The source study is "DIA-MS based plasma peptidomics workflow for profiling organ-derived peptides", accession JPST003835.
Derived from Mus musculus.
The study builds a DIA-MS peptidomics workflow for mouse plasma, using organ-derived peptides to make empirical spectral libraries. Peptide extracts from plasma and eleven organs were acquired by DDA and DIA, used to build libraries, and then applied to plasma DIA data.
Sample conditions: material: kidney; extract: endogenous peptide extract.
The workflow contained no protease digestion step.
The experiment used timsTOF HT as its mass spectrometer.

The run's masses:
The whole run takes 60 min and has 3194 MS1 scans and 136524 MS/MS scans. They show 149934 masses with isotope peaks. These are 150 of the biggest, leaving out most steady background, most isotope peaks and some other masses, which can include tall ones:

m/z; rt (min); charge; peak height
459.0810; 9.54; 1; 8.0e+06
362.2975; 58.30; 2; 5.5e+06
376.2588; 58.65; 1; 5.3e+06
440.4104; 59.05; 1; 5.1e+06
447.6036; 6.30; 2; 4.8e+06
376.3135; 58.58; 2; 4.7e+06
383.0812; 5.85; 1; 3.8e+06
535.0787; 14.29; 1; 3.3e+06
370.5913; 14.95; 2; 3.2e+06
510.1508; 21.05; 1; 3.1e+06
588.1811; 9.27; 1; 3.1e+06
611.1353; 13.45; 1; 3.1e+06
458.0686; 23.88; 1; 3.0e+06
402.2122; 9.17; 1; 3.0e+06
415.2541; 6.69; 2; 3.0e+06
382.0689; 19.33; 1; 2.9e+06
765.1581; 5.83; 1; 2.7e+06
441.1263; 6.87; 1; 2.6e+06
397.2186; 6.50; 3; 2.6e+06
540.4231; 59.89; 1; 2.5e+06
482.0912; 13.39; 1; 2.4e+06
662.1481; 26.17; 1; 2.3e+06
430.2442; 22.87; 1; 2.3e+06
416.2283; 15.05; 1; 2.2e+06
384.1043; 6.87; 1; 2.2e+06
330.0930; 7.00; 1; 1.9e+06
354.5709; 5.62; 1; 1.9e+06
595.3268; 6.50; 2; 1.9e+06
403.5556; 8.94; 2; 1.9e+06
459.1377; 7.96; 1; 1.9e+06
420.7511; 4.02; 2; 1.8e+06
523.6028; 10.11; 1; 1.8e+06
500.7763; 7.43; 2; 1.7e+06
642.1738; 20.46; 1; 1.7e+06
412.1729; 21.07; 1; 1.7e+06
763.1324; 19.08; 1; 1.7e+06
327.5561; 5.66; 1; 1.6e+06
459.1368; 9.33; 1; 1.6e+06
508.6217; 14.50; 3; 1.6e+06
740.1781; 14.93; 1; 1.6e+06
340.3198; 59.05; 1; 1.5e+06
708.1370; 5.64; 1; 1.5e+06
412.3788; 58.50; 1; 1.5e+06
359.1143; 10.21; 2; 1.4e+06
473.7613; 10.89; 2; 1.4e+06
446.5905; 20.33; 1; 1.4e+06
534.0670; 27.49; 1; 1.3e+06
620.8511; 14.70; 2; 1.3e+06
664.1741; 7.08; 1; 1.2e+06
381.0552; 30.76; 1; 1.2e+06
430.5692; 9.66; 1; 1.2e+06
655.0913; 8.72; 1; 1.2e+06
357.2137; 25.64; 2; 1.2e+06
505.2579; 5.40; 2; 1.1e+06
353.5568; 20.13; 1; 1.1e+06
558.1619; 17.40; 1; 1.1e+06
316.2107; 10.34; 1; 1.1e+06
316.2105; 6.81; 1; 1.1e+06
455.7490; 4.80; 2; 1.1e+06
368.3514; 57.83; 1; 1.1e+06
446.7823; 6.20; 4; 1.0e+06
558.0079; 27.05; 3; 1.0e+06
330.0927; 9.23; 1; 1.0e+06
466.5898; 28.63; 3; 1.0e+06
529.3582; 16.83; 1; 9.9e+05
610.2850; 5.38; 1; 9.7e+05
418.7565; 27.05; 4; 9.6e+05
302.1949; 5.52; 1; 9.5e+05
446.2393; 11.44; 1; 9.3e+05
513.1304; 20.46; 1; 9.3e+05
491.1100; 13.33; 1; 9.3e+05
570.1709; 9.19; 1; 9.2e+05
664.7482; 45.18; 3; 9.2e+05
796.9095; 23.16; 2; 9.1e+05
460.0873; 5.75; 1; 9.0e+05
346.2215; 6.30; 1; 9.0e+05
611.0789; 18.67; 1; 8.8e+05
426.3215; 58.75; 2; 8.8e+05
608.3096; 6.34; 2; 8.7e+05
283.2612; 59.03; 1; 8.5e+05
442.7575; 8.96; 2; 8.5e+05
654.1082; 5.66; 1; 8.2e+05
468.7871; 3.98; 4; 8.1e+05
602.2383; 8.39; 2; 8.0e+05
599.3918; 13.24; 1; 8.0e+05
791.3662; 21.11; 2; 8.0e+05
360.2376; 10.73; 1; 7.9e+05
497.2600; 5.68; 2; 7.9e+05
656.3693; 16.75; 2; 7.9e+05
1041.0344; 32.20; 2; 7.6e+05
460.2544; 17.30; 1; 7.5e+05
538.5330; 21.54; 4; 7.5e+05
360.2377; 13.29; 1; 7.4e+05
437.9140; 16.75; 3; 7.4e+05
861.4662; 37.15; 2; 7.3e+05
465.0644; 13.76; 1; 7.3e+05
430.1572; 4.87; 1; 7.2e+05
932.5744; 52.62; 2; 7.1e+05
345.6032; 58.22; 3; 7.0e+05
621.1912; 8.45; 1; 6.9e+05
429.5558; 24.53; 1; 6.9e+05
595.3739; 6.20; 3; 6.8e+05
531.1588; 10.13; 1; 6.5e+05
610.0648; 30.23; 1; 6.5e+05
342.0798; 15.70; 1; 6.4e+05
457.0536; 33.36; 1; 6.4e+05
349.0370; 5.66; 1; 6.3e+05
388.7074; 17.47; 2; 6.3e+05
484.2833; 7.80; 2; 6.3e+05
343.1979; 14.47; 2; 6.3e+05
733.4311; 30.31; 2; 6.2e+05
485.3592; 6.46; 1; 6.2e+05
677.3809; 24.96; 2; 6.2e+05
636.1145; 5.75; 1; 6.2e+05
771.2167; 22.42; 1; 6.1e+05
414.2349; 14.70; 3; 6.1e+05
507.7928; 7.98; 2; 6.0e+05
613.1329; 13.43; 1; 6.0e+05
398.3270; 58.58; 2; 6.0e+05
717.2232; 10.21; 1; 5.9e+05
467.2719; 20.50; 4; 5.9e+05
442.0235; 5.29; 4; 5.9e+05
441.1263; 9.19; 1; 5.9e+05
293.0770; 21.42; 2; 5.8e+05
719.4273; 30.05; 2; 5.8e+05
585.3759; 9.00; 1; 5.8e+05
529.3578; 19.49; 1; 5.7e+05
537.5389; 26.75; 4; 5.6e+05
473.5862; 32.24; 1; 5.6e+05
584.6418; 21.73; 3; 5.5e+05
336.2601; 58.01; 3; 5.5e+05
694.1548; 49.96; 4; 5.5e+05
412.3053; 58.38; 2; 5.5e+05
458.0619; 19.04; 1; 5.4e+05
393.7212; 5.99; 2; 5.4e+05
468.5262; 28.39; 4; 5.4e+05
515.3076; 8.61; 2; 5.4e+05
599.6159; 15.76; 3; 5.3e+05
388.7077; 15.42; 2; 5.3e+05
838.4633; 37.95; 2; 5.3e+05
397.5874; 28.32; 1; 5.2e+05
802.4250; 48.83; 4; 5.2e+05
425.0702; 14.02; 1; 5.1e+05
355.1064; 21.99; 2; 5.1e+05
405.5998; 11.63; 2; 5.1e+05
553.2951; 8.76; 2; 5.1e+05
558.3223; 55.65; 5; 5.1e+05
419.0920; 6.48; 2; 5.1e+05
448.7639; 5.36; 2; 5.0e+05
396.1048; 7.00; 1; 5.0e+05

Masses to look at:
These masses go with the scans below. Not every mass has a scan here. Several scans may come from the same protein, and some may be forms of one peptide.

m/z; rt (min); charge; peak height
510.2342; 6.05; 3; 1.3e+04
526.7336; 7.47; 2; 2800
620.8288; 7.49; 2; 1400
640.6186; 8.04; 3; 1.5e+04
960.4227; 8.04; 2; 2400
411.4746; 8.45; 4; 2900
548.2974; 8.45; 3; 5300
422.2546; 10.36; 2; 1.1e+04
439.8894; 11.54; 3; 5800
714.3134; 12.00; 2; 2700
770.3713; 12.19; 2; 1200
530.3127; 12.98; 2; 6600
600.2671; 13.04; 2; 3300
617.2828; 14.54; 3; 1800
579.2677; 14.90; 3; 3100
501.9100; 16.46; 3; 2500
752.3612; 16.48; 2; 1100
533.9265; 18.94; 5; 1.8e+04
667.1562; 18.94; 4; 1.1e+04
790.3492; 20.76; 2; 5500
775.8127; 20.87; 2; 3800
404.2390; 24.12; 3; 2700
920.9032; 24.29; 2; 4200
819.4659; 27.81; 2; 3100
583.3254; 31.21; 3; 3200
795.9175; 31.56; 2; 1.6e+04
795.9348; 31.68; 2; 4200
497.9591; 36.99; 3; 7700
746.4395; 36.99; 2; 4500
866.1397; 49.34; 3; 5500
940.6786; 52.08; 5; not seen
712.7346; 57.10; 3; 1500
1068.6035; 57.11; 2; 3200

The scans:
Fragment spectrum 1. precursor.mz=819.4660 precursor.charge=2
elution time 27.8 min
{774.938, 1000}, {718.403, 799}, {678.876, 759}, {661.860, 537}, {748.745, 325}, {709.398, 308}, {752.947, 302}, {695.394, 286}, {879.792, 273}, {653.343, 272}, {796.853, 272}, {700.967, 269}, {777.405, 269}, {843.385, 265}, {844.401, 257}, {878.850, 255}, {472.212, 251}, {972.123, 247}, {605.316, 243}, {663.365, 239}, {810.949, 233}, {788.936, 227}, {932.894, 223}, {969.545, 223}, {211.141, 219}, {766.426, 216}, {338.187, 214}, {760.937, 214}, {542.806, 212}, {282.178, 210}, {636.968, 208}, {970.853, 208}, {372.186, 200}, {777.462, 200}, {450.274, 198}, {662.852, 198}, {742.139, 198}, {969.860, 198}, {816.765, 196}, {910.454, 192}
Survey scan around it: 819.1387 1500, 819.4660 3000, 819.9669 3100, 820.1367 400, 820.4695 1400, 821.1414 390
Assigned peaks: y13^2 678.876; b2 +LP 211.141; b3 +A 282.178; b5 +PA 450.274; b13^2 661.860; b14^2 +L 718.403; b15^2 +L 774.938; y10-NH3^2 542.806; b13-NH3^2 653.343; b14-H2O^2 709.398; b15-NH3^2 766.426; precursor-NH3^2 810.949; int. QQQS 472.212
Interpretation: LPAPASVQQQSKSLLA - 90%
From: E3 ubiquitin-protein ligase UBR4 (Ubr4, A2AN08)

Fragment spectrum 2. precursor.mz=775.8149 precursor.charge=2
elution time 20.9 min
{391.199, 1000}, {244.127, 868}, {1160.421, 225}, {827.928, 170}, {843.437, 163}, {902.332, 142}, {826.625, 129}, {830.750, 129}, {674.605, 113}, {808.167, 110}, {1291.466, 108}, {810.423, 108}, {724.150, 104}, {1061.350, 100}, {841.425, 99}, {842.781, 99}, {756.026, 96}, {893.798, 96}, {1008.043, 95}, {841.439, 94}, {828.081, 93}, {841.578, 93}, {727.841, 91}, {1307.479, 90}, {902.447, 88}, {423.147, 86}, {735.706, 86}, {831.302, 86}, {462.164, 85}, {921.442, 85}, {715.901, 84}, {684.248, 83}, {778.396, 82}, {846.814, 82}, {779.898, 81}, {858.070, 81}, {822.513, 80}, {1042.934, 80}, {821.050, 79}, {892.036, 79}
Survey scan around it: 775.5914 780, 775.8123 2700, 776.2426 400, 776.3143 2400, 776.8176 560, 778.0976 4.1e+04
Assigned peaks: y2 +PQ 244.127; y3 +F 391.199; b10 1061.350; b11 +V 1160.421; b12 +F 1307.479
Interpretation: EEAEEGDEDGVFPQ - 60%
From: Tetratricopeptide repeat protein 36 (Ttc36, Q8VBW8), if the peptide is right

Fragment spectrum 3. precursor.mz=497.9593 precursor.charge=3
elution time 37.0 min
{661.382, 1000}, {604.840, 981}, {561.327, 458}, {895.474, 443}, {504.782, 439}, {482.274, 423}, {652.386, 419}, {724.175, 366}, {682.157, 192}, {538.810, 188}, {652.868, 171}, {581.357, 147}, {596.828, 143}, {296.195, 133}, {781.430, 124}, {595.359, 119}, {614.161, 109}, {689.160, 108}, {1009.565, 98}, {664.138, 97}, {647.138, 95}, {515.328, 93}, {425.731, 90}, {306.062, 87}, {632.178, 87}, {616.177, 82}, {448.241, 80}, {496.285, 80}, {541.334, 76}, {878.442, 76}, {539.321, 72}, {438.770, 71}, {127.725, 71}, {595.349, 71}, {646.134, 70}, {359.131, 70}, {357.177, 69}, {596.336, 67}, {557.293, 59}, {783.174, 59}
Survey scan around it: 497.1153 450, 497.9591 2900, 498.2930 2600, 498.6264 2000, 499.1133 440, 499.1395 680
Assigned peaks: y4 515.328; y5 +H 652.386; y6 +E 781.430; y7 +N 895.474; y7^2 448.241; y8^2 +I 504.782; y9^2 +L 561.327; y10^2 +S 604.840; y11^2 +L 661.382; y7-NH3 878.442; y11-NH3^2 652.868; int. INE 357.177
Interpretation: GILSLINEHRILN - 99%
From: Tripeptidyl-peptidase 1 (Tpp1, O89023)

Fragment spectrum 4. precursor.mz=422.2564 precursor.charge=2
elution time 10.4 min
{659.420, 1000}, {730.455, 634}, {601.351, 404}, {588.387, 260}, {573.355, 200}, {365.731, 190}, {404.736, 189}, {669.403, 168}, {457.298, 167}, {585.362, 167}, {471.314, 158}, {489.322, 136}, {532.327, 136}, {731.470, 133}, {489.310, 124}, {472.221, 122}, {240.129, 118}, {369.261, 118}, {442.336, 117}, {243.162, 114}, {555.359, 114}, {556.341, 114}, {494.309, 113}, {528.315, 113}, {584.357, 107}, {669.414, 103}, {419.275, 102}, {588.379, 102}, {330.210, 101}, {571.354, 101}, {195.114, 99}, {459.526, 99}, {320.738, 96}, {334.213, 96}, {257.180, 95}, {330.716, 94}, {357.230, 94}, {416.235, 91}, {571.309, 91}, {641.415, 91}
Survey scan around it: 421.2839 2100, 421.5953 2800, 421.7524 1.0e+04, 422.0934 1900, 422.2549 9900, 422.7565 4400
Assigned peaks: y4 489.310; y5 +V 588.379; y6 +A 659.420; y6^2 330.210; y7 +A 730.455; y7^2 365.731; y5-NH3 571.354; y6-H2O 641.415
Interpretation: (+42.01)-AAAVRSVK - 95%
From: 3-hydroxyacyl-CoA dehydrogenase type-2 (Hsd17b10, O08756)

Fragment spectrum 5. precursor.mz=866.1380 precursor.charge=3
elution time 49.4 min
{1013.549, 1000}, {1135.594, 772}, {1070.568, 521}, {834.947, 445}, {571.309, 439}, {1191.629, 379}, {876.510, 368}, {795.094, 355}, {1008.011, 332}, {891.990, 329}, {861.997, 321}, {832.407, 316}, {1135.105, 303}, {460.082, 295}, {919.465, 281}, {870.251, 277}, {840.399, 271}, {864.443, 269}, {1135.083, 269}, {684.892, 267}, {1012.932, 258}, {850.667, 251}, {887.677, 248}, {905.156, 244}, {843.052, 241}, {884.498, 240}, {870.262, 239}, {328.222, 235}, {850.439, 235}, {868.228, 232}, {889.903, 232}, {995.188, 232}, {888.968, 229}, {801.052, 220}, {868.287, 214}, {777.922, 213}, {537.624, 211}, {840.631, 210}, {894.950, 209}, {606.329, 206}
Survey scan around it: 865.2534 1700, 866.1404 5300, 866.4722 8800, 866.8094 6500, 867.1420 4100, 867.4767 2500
Assigned peaks: y12^2 684.892; y14^2 +GE 777.922; y15^2 +N 834.947; y18^2 +PFL 1013.549; y19^2 +N 1070.568; y20^2 +E 1135.083; y21^2 +I 1191.629; b3 +TII 328.222; b5 +EN 571.309
Interpretation: TIIENPFLNGEVIRLDGAIRMQP - 90%
From: 3-hydroxyacyl-CoA dehydrogenase type-2 (Hsd17b10, O08756)

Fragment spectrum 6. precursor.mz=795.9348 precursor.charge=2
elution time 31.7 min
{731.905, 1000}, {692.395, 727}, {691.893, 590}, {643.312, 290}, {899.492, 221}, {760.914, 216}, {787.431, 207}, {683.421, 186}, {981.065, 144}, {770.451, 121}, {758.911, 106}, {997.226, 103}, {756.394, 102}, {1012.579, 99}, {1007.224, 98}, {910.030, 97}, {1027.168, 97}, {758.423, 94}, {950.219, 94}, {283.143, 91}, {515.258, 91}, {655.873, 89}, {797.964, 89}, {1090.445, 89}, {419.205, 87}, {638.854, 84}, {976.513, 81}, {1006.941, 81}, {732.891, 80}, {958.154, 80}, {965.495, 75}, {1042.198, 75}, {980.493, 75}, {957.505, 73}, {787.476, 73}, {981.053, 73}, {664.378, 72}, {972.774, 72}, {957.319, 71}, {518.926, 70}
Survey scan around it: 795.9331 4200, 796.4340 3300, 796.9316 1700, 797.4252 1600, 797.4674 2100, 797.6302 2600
Assigned peaks: y6 683.421; y7 +S 770.451; y8 +E 899.492; y9 +L 1012.579; y15^2 731.905; b4 283.143; b16^2 758.423; b6-H2O 419.205
Interpretation: AGPGPGAALESPRQLLG - 90%
From: E3 ubiquitin-protein ligase HECTD3 (Hectd3, Q3U487)

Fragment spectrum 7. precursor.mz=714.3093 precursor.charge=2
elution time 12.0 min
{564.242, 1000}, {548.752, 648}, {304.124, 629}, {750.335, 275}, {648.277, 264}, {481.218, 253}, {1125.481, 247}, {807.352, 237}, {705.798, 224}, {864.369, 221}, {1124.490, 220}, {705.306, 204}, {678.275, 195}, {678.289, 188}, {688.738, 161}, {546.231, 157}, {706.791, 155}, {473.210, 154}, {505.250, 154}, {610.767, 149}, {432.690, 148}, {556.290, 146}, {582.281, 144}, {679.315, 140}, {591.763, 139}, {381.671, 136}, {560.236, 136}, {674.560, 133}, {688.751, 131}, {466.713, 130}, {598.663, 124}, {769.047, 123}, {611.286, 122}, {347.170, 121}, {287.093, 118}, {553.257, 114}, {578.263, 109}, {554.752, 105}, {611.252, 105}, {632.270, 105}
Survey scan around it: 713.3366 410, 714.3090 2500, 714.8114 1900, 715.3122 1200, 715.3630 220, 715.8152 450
Assigned peaks: y4 304.124; y6 +PY 564.242; y8 +GG 678.289; b5 505.250; b7 +NM 750.335; b8 +G 807.352; b9 +G 864.369; b9^2 432.690; b10^2 +P 481.218; b11 +Y 1124.490; b14^2 +GGG 648.277; y4-NH3 287.093; y14-NH3^2 632.270; b13-H2O^2 610.767; b13-NH3^2 611.252; precursor-H2O^2 705.306; precursor-NH3^2 705.798
Interpretation: FGGSRNMGGPYGGGN - 99%
From: Heterogeneous nuclear ribonucleoproteins A2/B1 (Hnrnpa2b1, O88569)

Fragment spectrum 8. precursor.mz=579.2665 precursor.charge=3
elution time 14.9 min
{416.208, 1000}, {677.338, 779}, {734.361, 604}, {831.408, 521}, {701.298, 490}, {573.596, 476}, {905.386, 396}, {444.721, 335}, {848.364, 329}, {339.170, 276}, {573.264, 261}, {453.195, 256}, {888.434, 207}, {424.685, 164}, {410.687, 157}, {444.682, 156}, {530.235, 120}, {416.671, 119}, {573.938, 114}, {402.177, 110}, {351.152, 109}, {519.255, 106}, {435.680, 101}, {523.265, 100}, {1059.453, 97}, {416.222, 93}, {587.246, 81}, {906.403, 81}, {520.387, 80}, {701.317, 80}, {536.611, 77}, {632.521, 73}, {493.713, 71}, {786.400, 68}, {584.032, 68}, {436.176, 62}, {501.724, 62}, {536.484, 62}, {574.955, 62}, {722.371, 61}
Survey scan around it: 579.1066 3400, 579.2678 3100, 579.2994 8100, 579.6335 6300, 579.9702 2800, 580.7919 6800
Assigned peaks: y4 523.265; y6 +PG 677.338; y6^2 339.170; y7 +G 734.361; y8 +P 831.408; y8^2 416.208; y9 +G 888.434; y9^2 444.721; b6 530.235; b7 +G 587.246; b8 +N 701.298; b8^2 351.152; b9 +F 848.364; b9^2 424.685; b10 +G 905.386; b10^2 453.195; b11^2 +P 501.724; b12 +G 1059.453; b10-NH3^2 444.682; precursor-H2O^3 573.264; precursor-NH3^3 573.596
Interpretation: DSRGGGGNFGPGPGSNFR - 90%
From: Heterogeneous nuclear ribonucleoproteins A2/B1 (Hnrnpa2b1, O88569)

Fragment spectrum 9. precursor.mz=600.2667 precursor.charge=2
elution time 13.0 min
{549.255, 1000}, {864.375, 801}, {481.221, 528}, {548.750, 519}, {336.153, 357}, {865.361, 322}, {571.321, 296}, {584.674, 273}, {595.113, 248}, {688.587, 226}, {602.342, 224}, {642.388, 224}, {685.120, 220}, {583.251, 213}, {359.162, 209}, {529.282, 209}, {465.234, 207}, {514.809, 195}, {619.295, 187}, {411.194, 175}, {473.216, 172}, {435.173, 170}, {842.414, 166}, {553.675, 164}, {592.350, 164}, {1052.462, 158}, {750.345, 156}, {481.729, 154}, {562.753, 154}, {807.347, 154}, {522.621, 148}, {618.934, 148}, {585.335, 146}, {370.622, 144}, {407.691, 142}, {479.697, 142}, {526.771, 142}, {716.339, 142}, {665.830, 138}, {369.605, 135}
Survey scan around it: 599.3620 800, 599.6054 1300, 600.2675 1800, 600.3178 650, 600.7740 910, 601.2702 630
Relative to scan 7, this peptide measures about 228.09 Da lighter. Recurring here: that scan's b7, b8, b9 and b10^2. Shifted by that mass: scan 7's y6 to 336.153 (y3 here).
Assigned peaks: y3 +PYG 336.153; y11 1052.462; b6 619.295; b7 +M 750.345; b8 +G 807.347; b9 +G 864.375; b10^2 +P 481.221; b11^2 +Y 562.753
Interpretation: FGGSRNMGGPYG - 99%
From: Heterogeneous nuclear ribonucleoproteins A2/B1 (Hnrnpa2b1, O88569)

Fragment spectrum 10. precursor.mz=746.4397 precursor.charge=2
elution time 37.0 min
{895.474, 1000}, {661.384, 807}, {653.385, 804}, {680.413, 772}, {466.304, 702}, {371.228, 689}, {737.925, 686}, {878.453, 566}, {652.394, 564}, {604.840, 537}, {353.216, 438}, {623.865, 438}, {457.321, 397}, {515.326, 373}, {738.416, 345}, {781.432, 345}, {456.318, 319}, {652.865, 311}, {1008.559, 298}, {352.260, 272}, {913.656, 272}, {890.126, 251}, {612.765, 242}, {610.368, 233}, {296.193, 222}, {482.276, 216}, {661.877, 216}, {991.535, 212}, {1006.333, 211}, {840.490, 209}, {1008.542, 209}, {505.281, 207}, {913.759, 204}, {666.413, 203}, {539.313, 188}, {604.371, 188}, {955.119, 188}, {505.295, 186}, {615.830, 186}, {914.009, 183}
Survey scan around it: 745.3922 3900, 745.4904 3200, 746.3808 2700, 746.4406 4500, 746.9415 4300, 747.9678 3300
Same neutral mass as scan 3, at another charge and at about the same time. Recurring here: scan 3's y4, y5, y6, y7, y10^2 and y11^2.
Assigned peaks: y4 515.326; y5 +H 652.394; y6 +E 781.432; y7 +N 895.474; y8 +I 1008.559; y10^2 +SL 604.840; y11^2 +L 661.384; b4 371.228; b8 840.490; b11^2 +HRI 623.865; b12^2 +L 680.413; y7-NH3 878.453; y8-NH3 991.535; y11-NH3^2 652.865; b4-H2O 353.216; b5-H2O 466.304; precursor-NH3^2 737.925
Interpretation: GILSLINEHRILN - 99%
From: Tripeptidyl-peptidase 1 (Tpp1, O89023)

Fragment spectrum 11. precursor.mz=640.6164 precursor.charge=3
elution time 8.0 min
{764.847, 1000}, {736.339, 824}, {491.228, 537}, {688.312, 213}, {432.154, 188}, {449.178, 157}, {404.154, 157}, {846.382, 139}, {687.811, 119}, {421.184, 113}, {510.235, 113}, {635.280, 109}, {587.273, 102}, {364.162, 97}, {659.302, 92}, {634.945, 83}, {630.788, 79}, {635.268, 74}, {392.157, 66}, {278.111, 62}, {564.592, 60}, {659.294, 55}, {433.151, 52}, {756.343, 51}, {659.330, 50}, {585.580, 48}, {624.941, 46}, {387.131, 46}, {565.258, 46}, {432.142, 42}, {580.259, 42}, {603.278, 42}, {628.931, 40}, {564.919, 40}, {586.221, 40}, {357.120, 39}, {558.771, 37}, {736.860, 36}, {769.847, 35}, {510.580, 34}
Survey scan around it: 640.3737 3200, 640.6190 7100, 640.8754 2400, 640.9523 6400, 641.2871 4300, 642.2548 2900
Assigned peaks: y12^2 587.273; y13^2 +S 630.788; y14^2 +G 659.302; y15^2 +G 687.811; y16^2 +P 736.339; y17^2 +G 764.847; y18^2 +Y 846.382; y18^3 564.592; b4 392.157; b5 +G 449.178; y17-NH3^2 756.343; b5-NH3 432.154; b7-NH3 586.221; a4 364.162; a5 421.184; precursor-NH3^3 634.945; precursor-NH3^3 13C 635.280
Interpretation: GGNYGPGGSGGSGGYGGRSRY - 90%
From: Heterogeneous nuclear ribonucleoproteins A2/B1 (Hnrnpa2b1, O88569)

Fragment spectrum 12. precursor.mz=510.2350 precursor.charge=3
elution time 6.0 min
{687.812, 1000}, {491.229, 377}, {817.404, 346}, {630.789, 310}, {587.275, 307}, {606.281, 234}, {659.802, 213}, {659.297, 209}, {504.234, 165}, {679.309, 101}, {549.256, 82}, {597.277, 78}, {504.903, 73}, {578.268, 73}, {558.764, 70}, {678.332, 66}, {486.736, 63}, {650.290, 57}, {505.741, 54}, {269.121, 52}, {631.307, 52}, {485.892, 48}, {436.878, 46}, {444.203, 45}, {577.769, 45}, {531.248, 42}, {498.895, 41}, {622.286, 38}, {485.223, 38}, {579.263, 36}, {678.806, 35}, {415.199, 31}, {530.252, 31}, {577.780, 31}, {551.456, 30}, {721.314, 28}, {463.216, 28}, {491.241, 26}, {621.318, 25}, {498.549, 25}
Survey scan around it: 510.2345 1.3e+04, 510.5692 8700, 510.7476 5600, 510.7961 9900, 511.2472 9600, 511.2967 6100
Against scan 11, this peptide measures about 391.14 Da lighter. The peaks in common include scan 11's y12^2, y13^2, y14^2 and y15^2.
Assigned peaks: y9^2 486.736; y10^2 +S 530.252; y11^2 +G 558.764; y12^2 +G 587.275; y13^2 +S 630.789; y14^2 +G 659.297; y15^2 +G 687.812; y16^3 +P 491.229; b4 269.121; y5-NH3 621.318; y6-NH3 678.332; y12-H2O^2 578.268; y14-H2O^2 650.290; y15-H2O^2 678.806; precursor-H2O^3 504.234; y14^2 13C 659.802
Interpretation: GPGGSGGSGGYGGRSRY - 90%
From: Heterogeneous nuclear ribonucleoproteins A2/B1 (Hnrnpa2b1, O88569)

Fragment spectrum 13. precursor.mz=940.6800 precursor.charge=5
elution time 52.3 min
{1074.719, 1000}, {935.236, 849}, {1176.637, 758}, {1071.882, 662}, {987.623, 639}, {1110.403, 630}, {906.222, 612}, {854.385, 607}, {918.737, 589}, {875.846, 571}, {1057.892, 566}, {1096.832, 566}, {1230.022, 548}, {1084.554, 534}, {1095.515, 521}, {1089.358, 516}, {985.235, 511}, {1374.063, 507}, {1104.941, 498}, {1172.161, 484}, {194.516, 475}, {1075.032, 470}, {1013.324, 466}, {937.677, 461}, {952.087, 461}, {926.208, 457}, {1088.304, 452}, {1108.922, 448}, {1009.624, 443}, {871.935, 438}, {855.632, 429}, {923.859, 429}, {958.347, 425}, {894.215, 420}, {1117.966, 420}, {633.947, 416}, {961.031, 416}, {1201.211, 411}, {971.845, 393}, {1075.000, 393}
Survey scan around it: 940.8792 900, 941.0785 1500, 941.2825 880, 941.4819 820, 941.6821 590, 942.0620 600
Assigned peaks: no ion series assigned
Interpretation: unidentified

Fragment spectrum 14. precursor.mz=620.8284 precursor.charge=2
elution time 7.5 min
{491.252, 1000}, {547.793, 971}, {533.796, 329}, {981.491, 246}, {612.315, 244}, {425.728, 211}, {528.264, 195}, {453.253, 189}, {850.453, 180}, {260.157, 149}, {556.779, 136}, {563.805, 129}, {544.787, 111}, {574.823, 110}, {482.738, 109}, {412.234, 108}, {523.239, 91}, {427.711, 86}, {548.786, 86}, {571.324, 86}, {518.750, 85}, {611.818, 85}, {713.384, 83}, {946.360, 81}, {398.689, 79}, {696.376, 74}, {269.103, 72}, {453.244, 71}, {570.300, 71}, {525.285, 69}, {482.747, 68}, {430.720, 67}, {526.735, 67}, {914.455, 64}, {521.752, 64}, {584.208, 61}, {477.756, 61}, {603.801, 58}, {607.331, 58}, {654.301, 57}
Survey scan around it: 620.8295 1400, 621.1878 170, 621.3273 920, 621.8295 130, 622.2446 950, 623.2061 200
Assigned peaks: y2 +LQ 260.157; y4 +HM 528.264; y11^2 556.779; b6 571.324; b8 +AA 713.384; b9 +H 850.453; b9^2 425.728; b10 +M 981.491; b10^2 491.252; b11^2 +L 547.793; b8-NH3 696.376; b10-NH3^2 482.738; precursor-H2O^2 611.818; precursor-NH3^2 612.315
Interpretation: KGAAKDAAHMLQ - 99%
From: Sperm-associated antigen 7 (Spag7, Q7TNE3)

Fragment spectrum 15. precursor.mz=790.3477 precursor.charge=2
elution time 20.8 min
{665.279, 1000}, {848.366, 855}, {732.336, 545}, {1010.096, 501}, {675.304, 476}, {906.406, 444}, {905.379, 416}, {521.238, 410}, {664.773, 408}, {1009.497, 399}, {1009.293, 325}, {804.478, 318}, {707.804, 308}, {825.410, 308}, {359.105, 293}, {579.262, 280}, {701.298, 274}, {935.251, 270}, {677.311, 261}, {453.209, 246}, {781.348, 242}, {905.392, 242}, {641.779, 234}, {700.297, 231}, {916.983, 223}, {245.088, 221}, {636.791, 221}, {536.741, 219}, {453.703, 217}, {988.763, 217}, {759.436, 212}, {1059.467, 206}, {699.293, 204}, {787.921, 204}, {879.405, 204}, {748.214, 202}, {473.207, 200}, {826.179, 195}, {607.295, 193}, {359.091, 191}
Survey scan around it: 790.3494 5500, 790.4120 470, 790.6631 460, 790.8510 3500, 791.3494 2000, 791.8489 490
Against scan 8, the neutral mass is about 156.10 Da lighter. The peaks in common include scan 8's b8, b9, b10 and b12. Shifted by that mass: that scan's y6 to 521.238 (y5 here), y8 to 675.304 (y7 here), y9 to 732.336 (y8 here).
Assigned peaks: y5 521.238; y7 +PG 675.304; y8 +G 732.336; y9 +F 879.405; b5 473.207; b8 +GGN 701.298; b9 +F 848.366; b10 +G 905.392; b12 +PG 1059.467; b16^2 707.804; b15-H2O^2 641.779; b16-NH3^2 699.293; precursor-H2O^2 781.348
Interpretation: DSRGGGGNFGPGPGSNF - 90%
From: Heterogeneous nuclear ribonucleoproteins A2/B1 (Hnrnpa2b1, O88569)

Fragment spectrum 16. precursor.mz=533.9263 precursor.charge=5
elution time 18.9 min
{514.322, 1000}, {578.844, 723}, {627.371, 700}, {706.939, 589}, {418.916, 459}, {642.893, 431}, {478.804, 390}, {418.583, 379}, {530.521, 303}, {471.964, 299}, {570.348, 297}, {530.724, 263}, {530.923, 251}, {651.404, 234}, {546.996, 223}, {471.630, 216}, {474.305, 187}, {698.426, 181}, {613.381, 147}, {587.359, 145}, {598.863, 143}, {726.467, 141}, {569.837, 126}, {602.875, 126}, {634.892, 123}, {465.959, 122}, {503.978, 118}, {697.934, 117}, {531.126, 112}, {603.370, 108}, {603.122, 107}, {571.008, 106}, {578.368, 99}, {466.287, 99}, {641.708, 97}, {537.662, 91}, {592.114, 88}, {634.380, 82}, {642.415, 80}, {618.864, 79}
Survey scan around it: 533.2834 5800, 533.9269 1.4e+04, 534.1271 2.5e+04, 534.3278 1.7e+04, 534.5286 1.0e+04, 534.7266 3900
Assigned peaks: y4 474.305; y9^2 478.804; y10^2 +A 514.322; y12^2 +PE 627.371; y12^3 418.583; b10^2 578.844; b11^2 +K 642.893; b12^2 +K 706.939; b12^3 471.630; b13^3 +P 503.978; b14^3 +E 546.996; b18^3 641.708; y5-NH3 613.381; y6-NH3 726.467; y12-NH3^2 618.864; b10-H2O^2 569.837; b11-NH3^2 634.380; b12-H2O^2 697.934; b12-NH3^2 698.426; precursor-NH3^5 530.521; y12^3 13C 418.916; b12^3 13C 471.964; precursor-NH3^5 13C 530.724; precursor-NH3^5 13C2 530.923; precursor-NH3^5 13C3 531.126
Interpretation: (+42.01)-SKLSRATRTLKKPEAGGVIRSIVR - 90%
From: Large ribosomal subunit protein uL11m (Mrpl11, Q9CQF0)

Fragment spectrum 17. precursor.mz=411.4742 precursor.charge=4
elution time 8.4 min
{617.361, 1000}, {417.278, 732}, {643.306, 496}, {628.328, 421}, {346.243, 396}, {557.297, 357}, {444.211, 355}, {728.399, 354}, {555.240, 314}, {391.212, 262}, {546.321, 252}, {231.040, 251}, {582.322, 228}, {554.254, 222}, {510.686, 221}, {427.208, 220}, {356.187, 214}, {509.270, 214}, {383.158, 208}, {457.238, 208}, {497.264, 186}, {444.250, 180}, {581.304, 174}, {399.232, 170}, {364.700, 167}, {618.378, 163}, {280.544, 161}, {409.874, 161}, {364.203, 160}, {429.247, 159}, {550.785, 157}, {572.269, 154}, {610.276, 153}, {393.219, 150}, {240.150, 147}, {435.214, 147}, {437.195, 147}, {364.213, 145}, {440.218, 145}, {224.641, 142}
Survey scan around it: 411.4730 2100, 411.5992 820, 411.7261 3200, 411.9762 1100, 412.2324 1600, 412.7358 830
Assigned peaks: y3 +AKK 346.243; y4 +A 417.278; y5 +E 546.321; y6 +A 617.361; y9^2 +AAQ 444.250; b4 457.238; b6 +AD 643.306; y7-NH3 728.399; y7-H2O^2 364.213; y7-NH3^2 364.700; b4-NH3 440.218
Interpretation: AQKEADLAAQAEAAKK - 90%
From: Large ribosomal subunit protein uL11m (Mrpl11, Q9CQF0)

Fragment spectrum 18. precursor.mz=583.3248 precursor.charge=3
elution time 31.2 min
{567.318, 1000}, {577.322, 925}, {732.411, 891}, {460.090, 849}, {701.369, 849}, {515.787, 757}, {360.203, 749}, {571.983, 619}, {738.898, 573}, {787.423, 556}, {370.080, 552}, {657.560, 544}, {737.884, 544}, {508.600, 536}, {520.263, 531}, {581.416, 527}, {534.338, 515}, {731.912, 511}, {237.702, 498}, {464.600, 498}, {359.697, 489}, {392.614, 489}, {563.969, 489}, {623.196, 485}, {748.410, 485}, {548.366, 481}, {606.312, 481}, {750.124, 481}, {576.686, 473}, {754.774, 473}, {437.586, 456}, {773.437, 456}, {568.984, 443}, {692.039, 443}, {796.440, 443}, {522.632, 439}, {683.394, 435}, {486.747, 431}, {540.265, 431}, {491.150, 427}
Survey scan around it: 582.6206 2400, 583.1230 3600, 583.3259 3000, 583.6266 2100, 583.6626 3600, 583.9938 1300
Assigned peaks: y4 534.338; y9^2 515.787; y12^2 +YLR 731.912; b5^2 359.697; b12^2 737.884; b13^2 +V 787.423; b5-NH3 701.369; precursor-H2O^3 577.322; y12^2 13C 732.411
Interpretation: (+42.01)-SRYLRPPNTSLFVR - 90%
From: Serine/arginine-rich splicing factor 10 (Srsf10, Q9R0U0)

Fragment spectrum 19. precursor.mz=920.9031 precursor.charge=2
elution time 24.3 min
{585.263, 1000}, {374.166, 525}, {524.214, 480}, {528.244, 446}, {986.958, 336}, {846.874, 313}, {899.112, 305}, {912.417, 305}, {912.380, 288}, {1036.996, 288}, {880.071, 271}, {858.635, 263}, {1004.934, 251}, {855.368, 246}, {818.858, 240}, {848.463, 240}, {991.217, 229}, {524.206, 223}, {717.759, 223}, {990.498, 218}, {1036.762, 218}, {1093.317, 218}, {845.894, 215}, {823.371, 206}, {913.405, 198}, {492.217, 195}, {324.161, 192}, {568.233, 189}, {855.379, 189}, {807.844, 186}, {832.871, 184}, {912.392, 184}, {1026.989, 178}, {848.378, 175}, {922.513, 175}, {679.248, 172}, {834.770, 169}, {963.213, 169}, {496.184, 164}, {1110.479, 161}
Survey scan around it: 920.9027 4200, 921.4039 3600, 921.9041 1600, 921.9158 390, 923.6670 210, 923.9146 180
Assigned peaks: y4 374.166; y6 +PG 528.244; y7 +G 585.263; y18^2 818.858; b5 524.214; y7-NH3 568.233; precursor-NH3^2 912.392
Interpretation: FGFGDSRGGGGNFGPGPGSN - 90%
From: Heterogeneous nuclear ribonucleoproteins A2/B1 (Hnrnpa2b1, O88569)

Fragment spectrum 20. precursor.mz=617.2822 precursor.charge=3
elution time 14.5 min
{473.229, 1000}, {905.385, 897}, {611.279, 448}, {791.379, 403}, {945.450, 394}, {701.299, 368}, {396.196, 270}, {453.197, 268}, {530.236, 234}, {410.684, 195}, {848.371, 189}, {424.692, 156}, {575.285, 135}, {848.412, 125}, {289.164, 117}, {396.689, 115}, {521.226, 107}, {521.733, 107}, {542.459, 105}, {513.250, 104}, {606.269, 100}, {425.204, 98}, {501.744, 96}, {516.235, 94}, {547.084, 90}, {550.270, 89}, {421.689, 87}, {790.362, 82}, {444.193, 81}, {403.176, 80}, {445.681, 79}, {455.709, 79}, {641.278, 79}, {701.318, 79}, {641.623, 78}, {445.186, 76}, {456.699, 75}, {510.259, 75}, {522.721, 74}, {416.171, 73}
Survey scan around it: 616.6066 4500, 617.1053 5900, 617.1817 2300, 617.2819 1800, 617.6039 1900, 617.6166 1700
Compared with scan 8, the neutral mass is about 114.05 Da heavier. Shared peaks include that scan's b6, b8, b9, b9^2, b10 and b10^2. Moved by the same mass, divided by the ion's charge: that scan's y6 to 791.379 (y8 here), y6^2 to 396.196 (y8^2 here), y7 to 848.412 (y9 here), y8 to 945.450 (y10 here), y8^2 to 473.229 (y10^2 here).
Assigned peaks: y3 +RGG 289.164; y5 +NF 550.270; y8 +PGS 791.379; y8^2 396.196; y9 +G 848.412; y10 +P 945.450; y10^2 473.229; y11^2 +G 501.744; y12^2 +F 575.285; b6 530.236; b8 +GN 701.299; b9 +F 848.371; b9^2 424.692; b10 +G 905.385; b10^2 453.197; b9-NH3^2 416.171; b10-H2O^2 444.193; b12-H2O^2 521.226; b12-NH3^2 521.733; precursor-H2O^3 611.279
Interpretation: DSRGGGGNFGPGPGSNFRGG - 90%
From: Heterogeneous nuclear ribonucleoproteins A2/B1 (Hnrnpa2b1, O88569)

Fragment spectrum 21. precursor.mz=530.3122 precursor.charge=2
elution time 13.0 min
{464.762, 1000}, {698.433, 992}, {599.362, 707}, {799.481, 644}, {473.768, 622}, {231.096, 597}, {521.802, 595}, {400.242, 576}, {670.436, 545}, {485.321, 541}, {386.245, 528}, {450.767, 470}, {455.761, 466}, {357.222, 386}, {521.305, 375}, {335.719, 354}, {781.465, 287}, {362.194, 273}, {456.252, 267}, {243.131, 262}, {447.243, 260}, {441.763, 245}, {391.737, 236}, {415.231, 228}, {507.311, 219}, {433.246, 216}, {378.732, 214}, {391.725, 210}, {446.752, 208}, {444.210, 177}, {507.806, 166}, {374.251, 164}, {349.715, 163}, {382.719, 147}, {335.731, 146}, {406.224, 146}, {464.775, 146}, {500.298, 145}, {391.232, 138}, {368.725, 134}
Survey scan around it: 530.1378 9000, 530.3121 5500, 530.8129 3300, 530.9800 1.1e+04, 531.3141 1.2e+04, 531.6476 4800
Assigned peaks: y3 +TEL 362.194; b3 +RSI 357.222; b4 +K 485.321; b5 +N 599.362; b6 +V 698.433; b6^2 349.715; b7 +T 799.481; b7^2 400.242; b8^2 +E 464.762; y2-H2O 243.131; b7-H2O 781.465; b7-H2O^2 391.232; b7-NH3^2 391.725; b8-H2O^2 455.761; b8-NH3^2 456.252; a6 670.436; precursor-H2O^2 521.305; precursor-NH3^2 521.802; int. TE 231.096; int. NVTE 444.210
Interpretation: RSIKNVTEL - 90%
From: Replication termination factor 2 (Rtf2, Q99K95)

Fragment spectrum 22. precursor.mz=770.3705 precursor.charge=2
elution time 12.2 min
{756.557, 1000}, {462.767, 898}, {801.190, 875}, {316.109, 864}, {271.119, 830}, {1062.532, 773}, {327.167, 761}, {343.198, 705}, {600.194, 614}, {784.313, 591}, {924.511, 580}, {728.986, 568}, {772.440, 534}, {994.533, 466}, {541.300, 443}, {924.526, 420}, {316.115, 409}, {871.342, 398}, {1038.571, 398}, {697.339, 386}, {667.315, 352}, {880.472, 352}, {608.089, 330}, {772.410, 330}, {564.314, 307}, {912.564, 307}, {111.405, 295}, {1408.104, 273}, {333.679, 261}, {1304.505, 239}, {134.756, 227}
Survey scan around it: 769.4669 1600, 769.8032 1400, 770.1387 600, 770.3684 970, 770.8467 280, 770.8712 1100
Assigned peaks: y3 +PVQ 343.198; y5 +PT 541.300; y9 924.511; y9^2 462.767; y10 +N 1038.571; b3 +(+42.01)-SGE 316.115; b8 784.313; b9 +S 871.342; b14^2 697.339
Interpretation: (+42.01)-SGEGENPASKPTPVQ - 99%
From: Platelet-activating factor acetylhydrolase IB subunit alpha1 (Pafah1b3, Q61205)

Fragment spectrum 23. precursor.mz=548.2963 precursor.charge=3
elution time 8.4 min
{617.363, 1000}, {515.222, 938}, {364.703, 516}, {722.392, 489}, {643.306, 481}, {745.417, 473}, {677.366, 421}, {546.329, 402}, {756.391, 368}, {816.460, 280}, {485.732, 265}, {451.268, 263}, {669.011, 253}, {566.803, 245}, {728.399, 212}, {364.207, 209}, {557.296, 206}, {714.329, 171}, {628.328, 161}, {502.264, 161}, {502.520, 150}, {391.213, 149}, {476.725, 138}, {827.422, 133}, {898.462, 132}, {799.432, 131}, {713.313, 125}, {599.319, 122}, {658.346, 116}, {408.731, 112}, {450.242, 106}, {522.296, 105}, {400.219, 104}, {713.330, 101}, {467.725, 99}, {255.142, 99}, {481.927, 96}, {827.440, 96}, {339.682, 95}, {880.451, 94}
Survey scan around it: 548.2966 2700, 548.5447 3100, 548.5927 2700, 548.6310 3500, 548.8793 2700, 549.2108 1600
Same neutral mass as scan 17, in a different charge state and at about the same time. The peaks in common include scan 17's b6, y5 and y6.
Assigned peaks: y5 546.329; y6 +A 617.363; y7 +Q 745.417; y8 +A 816.460; y8^2 408.731; y13^2 658.346; y14^2 +K 722.392; b6 643.306; b7 +L 756.391; b8 +A 827.422; b9 +A 898.462; y7-NH3 728.399; y7-H2O^2 364.207; y7-NH3^2 364.703; y8-NH3 799.432; y8-NH3^2 400.219; b9-H2O 880.451
Interpretation: AQKEADLAAQAEAAKK - 99%
From: Large ribosomal subunit protein uL11m (Mrpl11, Q9CQF0)

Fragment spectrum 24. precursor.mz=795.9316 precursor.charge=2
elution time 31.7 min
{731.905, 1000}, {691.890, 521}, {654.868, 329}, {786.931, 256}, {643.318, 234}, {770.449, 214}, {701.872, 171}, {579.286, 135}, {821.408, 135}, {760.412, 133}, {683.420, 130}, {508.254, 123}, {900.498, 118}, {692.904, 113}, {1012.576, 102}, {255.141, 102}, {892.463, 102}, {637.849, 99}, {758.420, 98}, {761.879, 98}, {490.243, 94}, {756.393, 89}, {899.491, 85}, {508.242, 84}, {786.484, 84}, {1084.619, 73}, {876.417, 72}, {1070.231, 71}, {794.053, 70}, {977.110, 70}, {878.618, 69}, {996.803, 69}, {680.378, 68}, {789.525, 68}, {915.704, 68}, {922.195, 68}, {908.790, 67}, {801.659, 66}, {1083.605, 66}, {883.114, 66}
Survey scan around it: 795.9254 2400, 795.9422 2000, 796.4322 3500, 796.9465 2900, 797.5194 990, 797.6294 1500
The same precursor as scan 6 and at about the same time. Recurring here: that scan's b16^2, y6, y7, y8, y9 and y15^2.
Assigned peaks: y6 683.420; y7 +S 770.449; y8 +E 899.491; y9 +L 1012.576; y10 +A 1083.605; y13^2 +PGA 654.868; y15^2 +PG 731.905; y16^2 +G 760.412; b7 508.254; b8 +A 579.286; b10 +LE 821.408; b15^2 701.872; b16^2 +L 758.420; b7-H2O 490.243; precursor-H2O^2 786.931
Interpretation: AGPGPGAALESPRQLLG - 99%
From: E3 ubiquitin-protein ligase HECTD3 (Hectd3, Q3U487)

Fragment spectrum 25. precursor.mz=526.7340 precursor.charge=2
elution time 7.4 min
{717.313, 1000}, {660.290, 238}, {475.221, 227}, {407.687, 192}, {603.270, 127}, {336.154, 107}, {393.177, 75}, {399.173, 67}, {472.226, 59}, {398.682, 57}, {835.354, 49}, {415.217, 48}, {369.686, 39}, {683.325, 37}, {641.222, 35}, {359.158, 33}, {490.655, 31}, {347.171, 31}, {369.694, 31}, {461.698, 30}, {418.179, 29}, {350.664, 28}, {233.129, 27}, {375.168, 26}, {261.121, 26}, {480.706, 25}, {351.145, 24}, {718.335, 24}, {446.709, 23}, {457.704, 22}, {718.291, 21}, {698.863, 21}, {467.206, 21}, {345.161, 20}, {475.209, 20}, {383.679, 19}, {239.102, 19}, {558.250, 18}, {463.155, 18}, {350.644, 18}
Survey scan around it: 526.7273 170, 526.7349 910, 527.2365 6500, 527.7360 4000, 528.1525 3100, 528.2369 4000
Against scan 9, this peptide measures about 147.07 Da lighter. Shared peaks include that scan's y3. Moved by the same mass, divided by the ion's charge: scan 9's b6 to 472.226 (b5 here), b7 to 603.270 (b6 here), b8 to 660.290 (b7 here), b9 to 717.313 (b8 here), b10^2 to 407.687 (b9^2 here).
Assigned peaks: y2 +YG 239.102; y3 +P 336.154; y4 +G 393.177; b5 472.226; b6 +M 603.270; b7 +G 660.290; b8 +G 717.313; b8^2 359.158; b9^2 +P 407.687; y4-H2O 375.168; b8-NH3^2 350.644; b9-H2O^2 398.682; b9-NH3^2 399.173; b10-NH3^2 480.706; int. PY-CO 233.129; int. PY 261.121
Interpretation: GGSRNMGGPYG - 95%
From: Heterogeneous nuclear ribonucleoproteins A2/B1 (Hnrnpa2b1, O88569)

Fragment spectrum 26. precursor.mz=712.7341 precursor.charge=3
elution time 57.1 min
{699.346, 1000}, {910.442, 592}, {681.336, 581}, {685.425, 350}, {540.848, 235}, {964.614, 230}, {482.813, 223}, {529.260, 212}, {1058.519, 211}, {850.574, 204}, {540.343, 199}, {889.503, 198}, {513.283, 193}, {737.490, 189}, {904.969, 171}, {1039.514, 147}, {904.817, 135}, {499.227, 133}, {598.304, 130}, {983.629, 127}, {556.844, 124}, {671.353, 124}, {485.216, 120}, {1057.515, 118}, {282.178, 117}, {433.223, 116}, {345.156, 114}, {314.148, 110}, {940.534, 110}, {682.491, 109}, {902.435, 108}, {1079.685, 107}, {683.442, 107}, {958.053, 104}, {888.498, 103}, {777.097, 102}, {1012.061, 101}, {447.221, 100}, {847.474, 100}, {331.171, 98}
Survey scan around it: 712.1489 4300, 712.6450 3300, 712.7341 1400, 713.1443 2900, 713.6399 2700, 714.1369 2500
Assigned peaks: y6 685.425; y10 1079.685; y10^2 540.343; b6 598.304; b7 +T 699.346; b9 +PN 910.442; b10 +F 1057.515; y9-H2O 964.614; y9-H2O^2 482.813; b7-H2O 681.336; b17-H2O^2 888.498; a7 671.353; int. TGW 345.156; y10^2 13C 540.848
Interpretation: PVTGWGTPNFPALLKTLLNP - 90%
From: Tripeptidyl-peptidase 1 (Tpp1, O89023)

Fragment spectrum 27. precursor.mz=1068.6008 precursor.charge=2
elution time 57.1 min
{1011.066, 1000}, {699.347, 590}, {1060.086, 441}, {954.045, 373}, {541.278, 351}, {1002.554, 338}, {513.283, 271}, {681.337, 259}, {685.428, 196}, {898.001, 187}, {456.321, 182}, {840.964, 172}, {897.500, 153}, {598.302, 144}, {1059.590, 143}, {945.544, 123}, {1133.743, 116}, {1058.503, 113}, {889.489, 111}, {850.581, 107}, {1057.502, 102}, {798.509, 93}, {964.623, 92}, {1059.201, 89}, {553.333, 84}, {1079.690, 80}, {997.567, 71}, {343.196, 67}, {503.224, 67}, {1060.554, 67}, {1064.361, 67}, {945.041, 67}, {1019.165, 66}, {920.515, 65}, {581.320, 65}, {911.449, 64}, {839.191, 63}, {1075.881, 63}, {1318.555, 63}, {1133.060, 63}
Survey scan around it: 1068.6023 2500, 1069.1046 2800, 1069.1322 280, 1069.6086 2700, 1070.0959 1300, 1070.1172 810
Same neutral mass as scan 26, in a different charge state and at about the same time. Shared peaks include scan 26's b6, b7, b10, y6 and y10.
Assigned peaks: y3 +LNP 343.196; y6 +KTL 685.428; y7 +L 798.509; y10 +PAL 1079.690; b5 541.278; b6 +G 598.302; b7 +T 699.347; b10 +PNF 1057.502; b16^2 840.964; b17^2 +L 897.500; b18^2 +L 954.045; b19^2 +N 1011.066; y9-H2O 964.623; b7-H2O 681.337; b18-H2O^2 945.041; b18-NH3^2 945.544; b19-NH3^2 1002.554; a5 513.283; precursor-H2O^2 1059.590; precursor-NH3^2 1060.086; int. LLKT 456.321; b17^2 13C 898.001; b10 13C 1058.503
Interpretation: PVTGWGTPNFPALLKTLLNP - 99%
From: Tripeptidyl-peptidase 1 (Tpp1, O89023)

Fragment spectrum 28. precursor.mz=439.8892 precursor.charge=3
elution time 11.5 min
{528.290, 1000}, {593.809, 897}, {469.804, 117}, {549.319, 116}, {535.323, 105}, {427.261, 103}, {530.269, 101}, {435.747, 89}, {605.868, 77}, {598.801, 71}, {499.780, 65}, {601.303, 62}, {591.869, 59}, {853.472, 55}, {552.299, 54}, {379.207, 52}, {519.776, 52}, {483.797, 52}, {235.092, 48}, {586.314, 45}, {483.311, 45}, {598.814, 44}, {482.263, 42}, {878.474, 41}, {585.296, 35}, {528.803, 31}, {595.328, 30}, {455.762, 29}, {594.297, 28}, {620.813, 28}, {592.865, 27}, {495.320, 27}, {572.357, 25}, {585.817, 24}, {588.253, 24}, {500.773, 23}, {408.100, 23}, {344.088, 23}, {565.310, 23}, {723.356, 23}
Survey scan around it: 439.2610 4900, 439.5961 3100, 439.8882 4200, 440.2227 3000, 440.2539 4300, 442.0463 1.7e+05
Assigned peaks: y5 530.269; y6 +A 601.303; y7^2 +R 379.207; y8^2 +L 435.747; y9^2 +Q 499.780; y10^2 +G 528.290; y11^2 +M 593.809; y8-NH3 853.472; y10-NH3^2 519.776; y11-NH3^2 585.296; a2 235.092
Interpretation: MMGQLRAPSNGR - 99%
From: Tetratricopeptide repeat protein 36 (Ttc36, Q8VBW8)

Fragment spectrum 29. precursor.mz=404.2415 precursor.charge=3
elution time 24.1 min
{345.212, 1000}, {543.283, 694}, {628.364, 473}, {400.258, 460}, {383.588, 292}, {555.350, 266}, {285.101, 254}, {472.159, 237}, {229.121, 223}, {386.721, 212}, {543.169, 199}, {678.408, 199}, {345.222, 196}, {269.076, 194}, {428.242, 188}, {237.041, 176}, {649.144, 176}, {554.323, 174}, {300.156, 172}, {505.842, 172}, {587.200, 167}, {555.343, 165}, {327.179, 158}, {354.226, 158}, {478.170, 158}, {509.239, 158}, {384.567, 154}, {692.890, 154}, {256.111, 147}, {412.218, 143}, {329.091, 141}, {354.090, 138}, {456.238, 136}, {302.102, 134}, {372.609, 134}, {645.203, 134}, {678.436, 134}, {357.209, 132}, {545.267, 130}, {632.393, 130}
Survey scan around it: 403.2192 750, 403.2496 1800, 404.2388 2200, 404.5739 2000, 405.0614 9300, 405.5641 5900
Assigned peaks: y3 +PTK 345.212; y5 +PL 555.350; b2 +DI 229.121; b3 +K 357.209; b5 +EG 543.283; y7-H2O^2 354.226; int. EGI 300.156
Interpretation: DIKEGIPLPTK - 65%
From: Large ribosomal subunit protein uL11m (Mrpl11, Q9CQF0), if the peptide is right

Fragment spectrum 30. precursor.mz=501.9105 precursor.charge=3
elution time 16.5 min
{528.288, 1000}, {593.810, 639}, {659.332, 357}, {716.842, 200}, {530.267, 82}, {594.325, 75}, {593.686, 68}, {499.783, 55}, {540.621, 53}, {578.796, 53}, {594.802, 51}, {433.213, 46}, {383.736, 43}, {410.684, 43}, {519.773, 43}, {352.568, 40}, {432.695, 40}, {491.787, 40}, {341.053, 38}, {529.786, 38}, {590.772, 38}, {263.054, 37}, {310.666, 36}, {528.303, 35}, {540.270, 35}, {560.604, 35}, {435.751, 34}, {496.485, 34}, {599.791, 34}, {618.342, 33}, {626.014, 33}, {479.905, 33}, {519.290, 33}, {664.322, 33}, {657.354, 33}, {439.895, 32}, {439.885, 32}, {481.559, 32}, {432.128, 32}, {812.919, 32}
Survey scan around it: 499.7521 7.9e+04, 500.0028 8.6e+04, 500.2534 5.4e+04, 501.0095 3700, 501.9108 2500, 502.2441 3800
Against scan 28, this peptide measures about 186.06 Da heavier. Recurring here: that scan's y5, y8^2, y9^2, y10^2 and y11^2.
Assigned peaks: y4 433.213; y5 +P 530.267; y8^2 +LRA 435.751; y9^2 +Q 499.783; y10^2 +G 528.288; y11^2 +M 593.810; y12^2 +M 659.332; y13^2 +D 716.842; y10-H2O^2 519.290; y10-NH3^2 519.773
Interpretation: ADMMGQLRAPSNGR - 99%
From: Tetratricopeptide repeat protein 36 (Ttc36, Q8VBW8)

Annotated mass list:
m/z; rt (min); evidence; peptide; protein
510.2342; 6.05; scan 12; GPGGSGGSGGYGGRSRY; Hnrnpa2b1
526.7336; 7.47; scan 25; GGSRNMGGPYG; Hnrnpa2b1
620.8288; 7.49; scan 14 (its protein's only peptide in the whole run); KGAAKDAAHMLQ; Spag7 (rests on one peptide)
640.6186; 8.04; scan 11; GGNYGPGGSGGSGGYGGRSRY; Hnrnpa2b1
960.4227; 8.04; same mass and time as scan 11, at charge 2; GGNYGPGGSGGSGGYGGRSRY; Hnrnpa2b1
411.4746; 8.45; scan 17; AQKEADLAAQAEAAKK; Mrpl11
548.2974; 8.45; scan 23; AQKEADLAAQAEAAKK; Mrpl11
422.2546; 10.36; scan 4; (+42.01)-AAAVRSVK; Hsd17b10
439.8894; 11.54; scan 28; MMGQLRAPSNGR; Ttc36
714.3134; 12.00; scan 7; FGGSRNMGGPYGGGN; Hnrnpa2b1
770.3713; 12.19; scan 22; (+42.01)-SGEGENPASKPTPVQ; Pafah1b3
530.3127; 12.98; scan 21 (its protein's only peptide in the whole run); RSIKNVTEL; Rtf2 (rests on one peptide)
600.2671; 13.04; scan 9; FGGSRNMGGPYG; Hnrnpa2b1
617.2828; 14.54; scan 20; DSRGGGGNFGPGPGSNFRGG; Hnrnpa2b1
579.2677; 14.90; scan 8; DSRGGGGNFGPGPGSNFR; Hnrnpa2b1
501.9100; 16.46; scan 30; ADMMGQLRAPSNGR; Ttc36
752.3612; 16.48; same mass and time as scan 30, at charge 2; ADMMGQLRAPSNGR; Ttc36
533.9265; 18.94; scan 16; (+42.01)-SKLSRATRTLKKPEAGGVIRSIVR; Mrpl11
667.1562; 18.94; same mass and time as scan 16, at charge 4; (+42.01)-SKLSRATRTLKKPEAGGVIRSIVR; Mrpl11
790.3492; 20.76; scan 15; DSRGGGGNFGPGPGSNF; Hnrnpa2b1
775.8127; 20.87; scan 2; EEAEEGDEDGVFPQ (uncertain); Ttc36, if the peptide is right
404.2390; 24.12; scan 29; DIKEGIPLPTK (uncertain); Mrpl11, if the peptide is right
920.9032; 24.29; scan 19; FGFGDSRGGGGNFGPGPGSN; Hnrnpa2b1
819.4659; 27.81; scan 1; LPAPASVQQQSKSLLA; Ubr4
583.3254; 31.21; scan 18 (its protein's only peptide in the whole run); (+42.01)-SRYLRPPNTSLFVR; Srsf10 (rests on one peptide)
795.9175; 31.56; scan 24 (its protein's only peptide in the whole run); AGPGPGAALESPRQLLG; Hectd3 (rests on one peptide)
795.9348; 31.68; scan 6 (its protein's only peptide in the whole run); AGPGPGAALESPRQLLG; Hectd3 (rests on one peptide)
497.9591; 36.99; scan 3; GILSLINEHRILN; Tpp1
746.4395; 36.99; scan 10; GILSLINEHRILN; Tpp1
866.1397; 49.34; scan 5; TIIENPFLNGEVIRLDGAIRMQP; Hsd17b10
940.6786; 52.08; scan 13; unassigned; -
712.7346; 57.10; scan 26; PVTGWGTPNFPALLKTLLNP; Tpp1
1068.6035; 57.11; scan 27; PVTGWGTPNFPALLKTLLNP; Tpp1

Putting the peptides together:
- Scans 3, 10, 26 and 27: 2 peptides of Tripeptidyl-peptidase 1 (Tpp1, O89023). These scans cover residues 482-494 and 543-562 of its 562 residues.
- Scans 4 and 5: 2 peptides of 3-hydroxyacyl-CoA dehydrogenase type-2 (Hsd17b10, O08756). These scans cover residues 2-9 and 239-261 of its 261 residues.
- Scans 7, 8, 9, 11, 12, 15, 19, 20 and 25: 9 peptides of Heterogeneous nuclear ribonucleoproteins A2/B1 (Hnrnpa2b1, O88569). These scans cover residues 207-230 and 321-353 of its 353 residues.
- Scans 16, 17 and 23: 2 peptides of Large ribosomal subunit protein uL11m (Mrpl11, Q9CQF0). These scans cover residues 2-25 and 177-192 of its 192 residues. Scan 29 may belong here too.
- Scans 28 and 30: 2 peptides of Tetratricopeptide repeat protein 36 (Ttc36, Q8VBW8). These scans cover residues 173-186 of its 186 residues. Scan 2 may belong here too.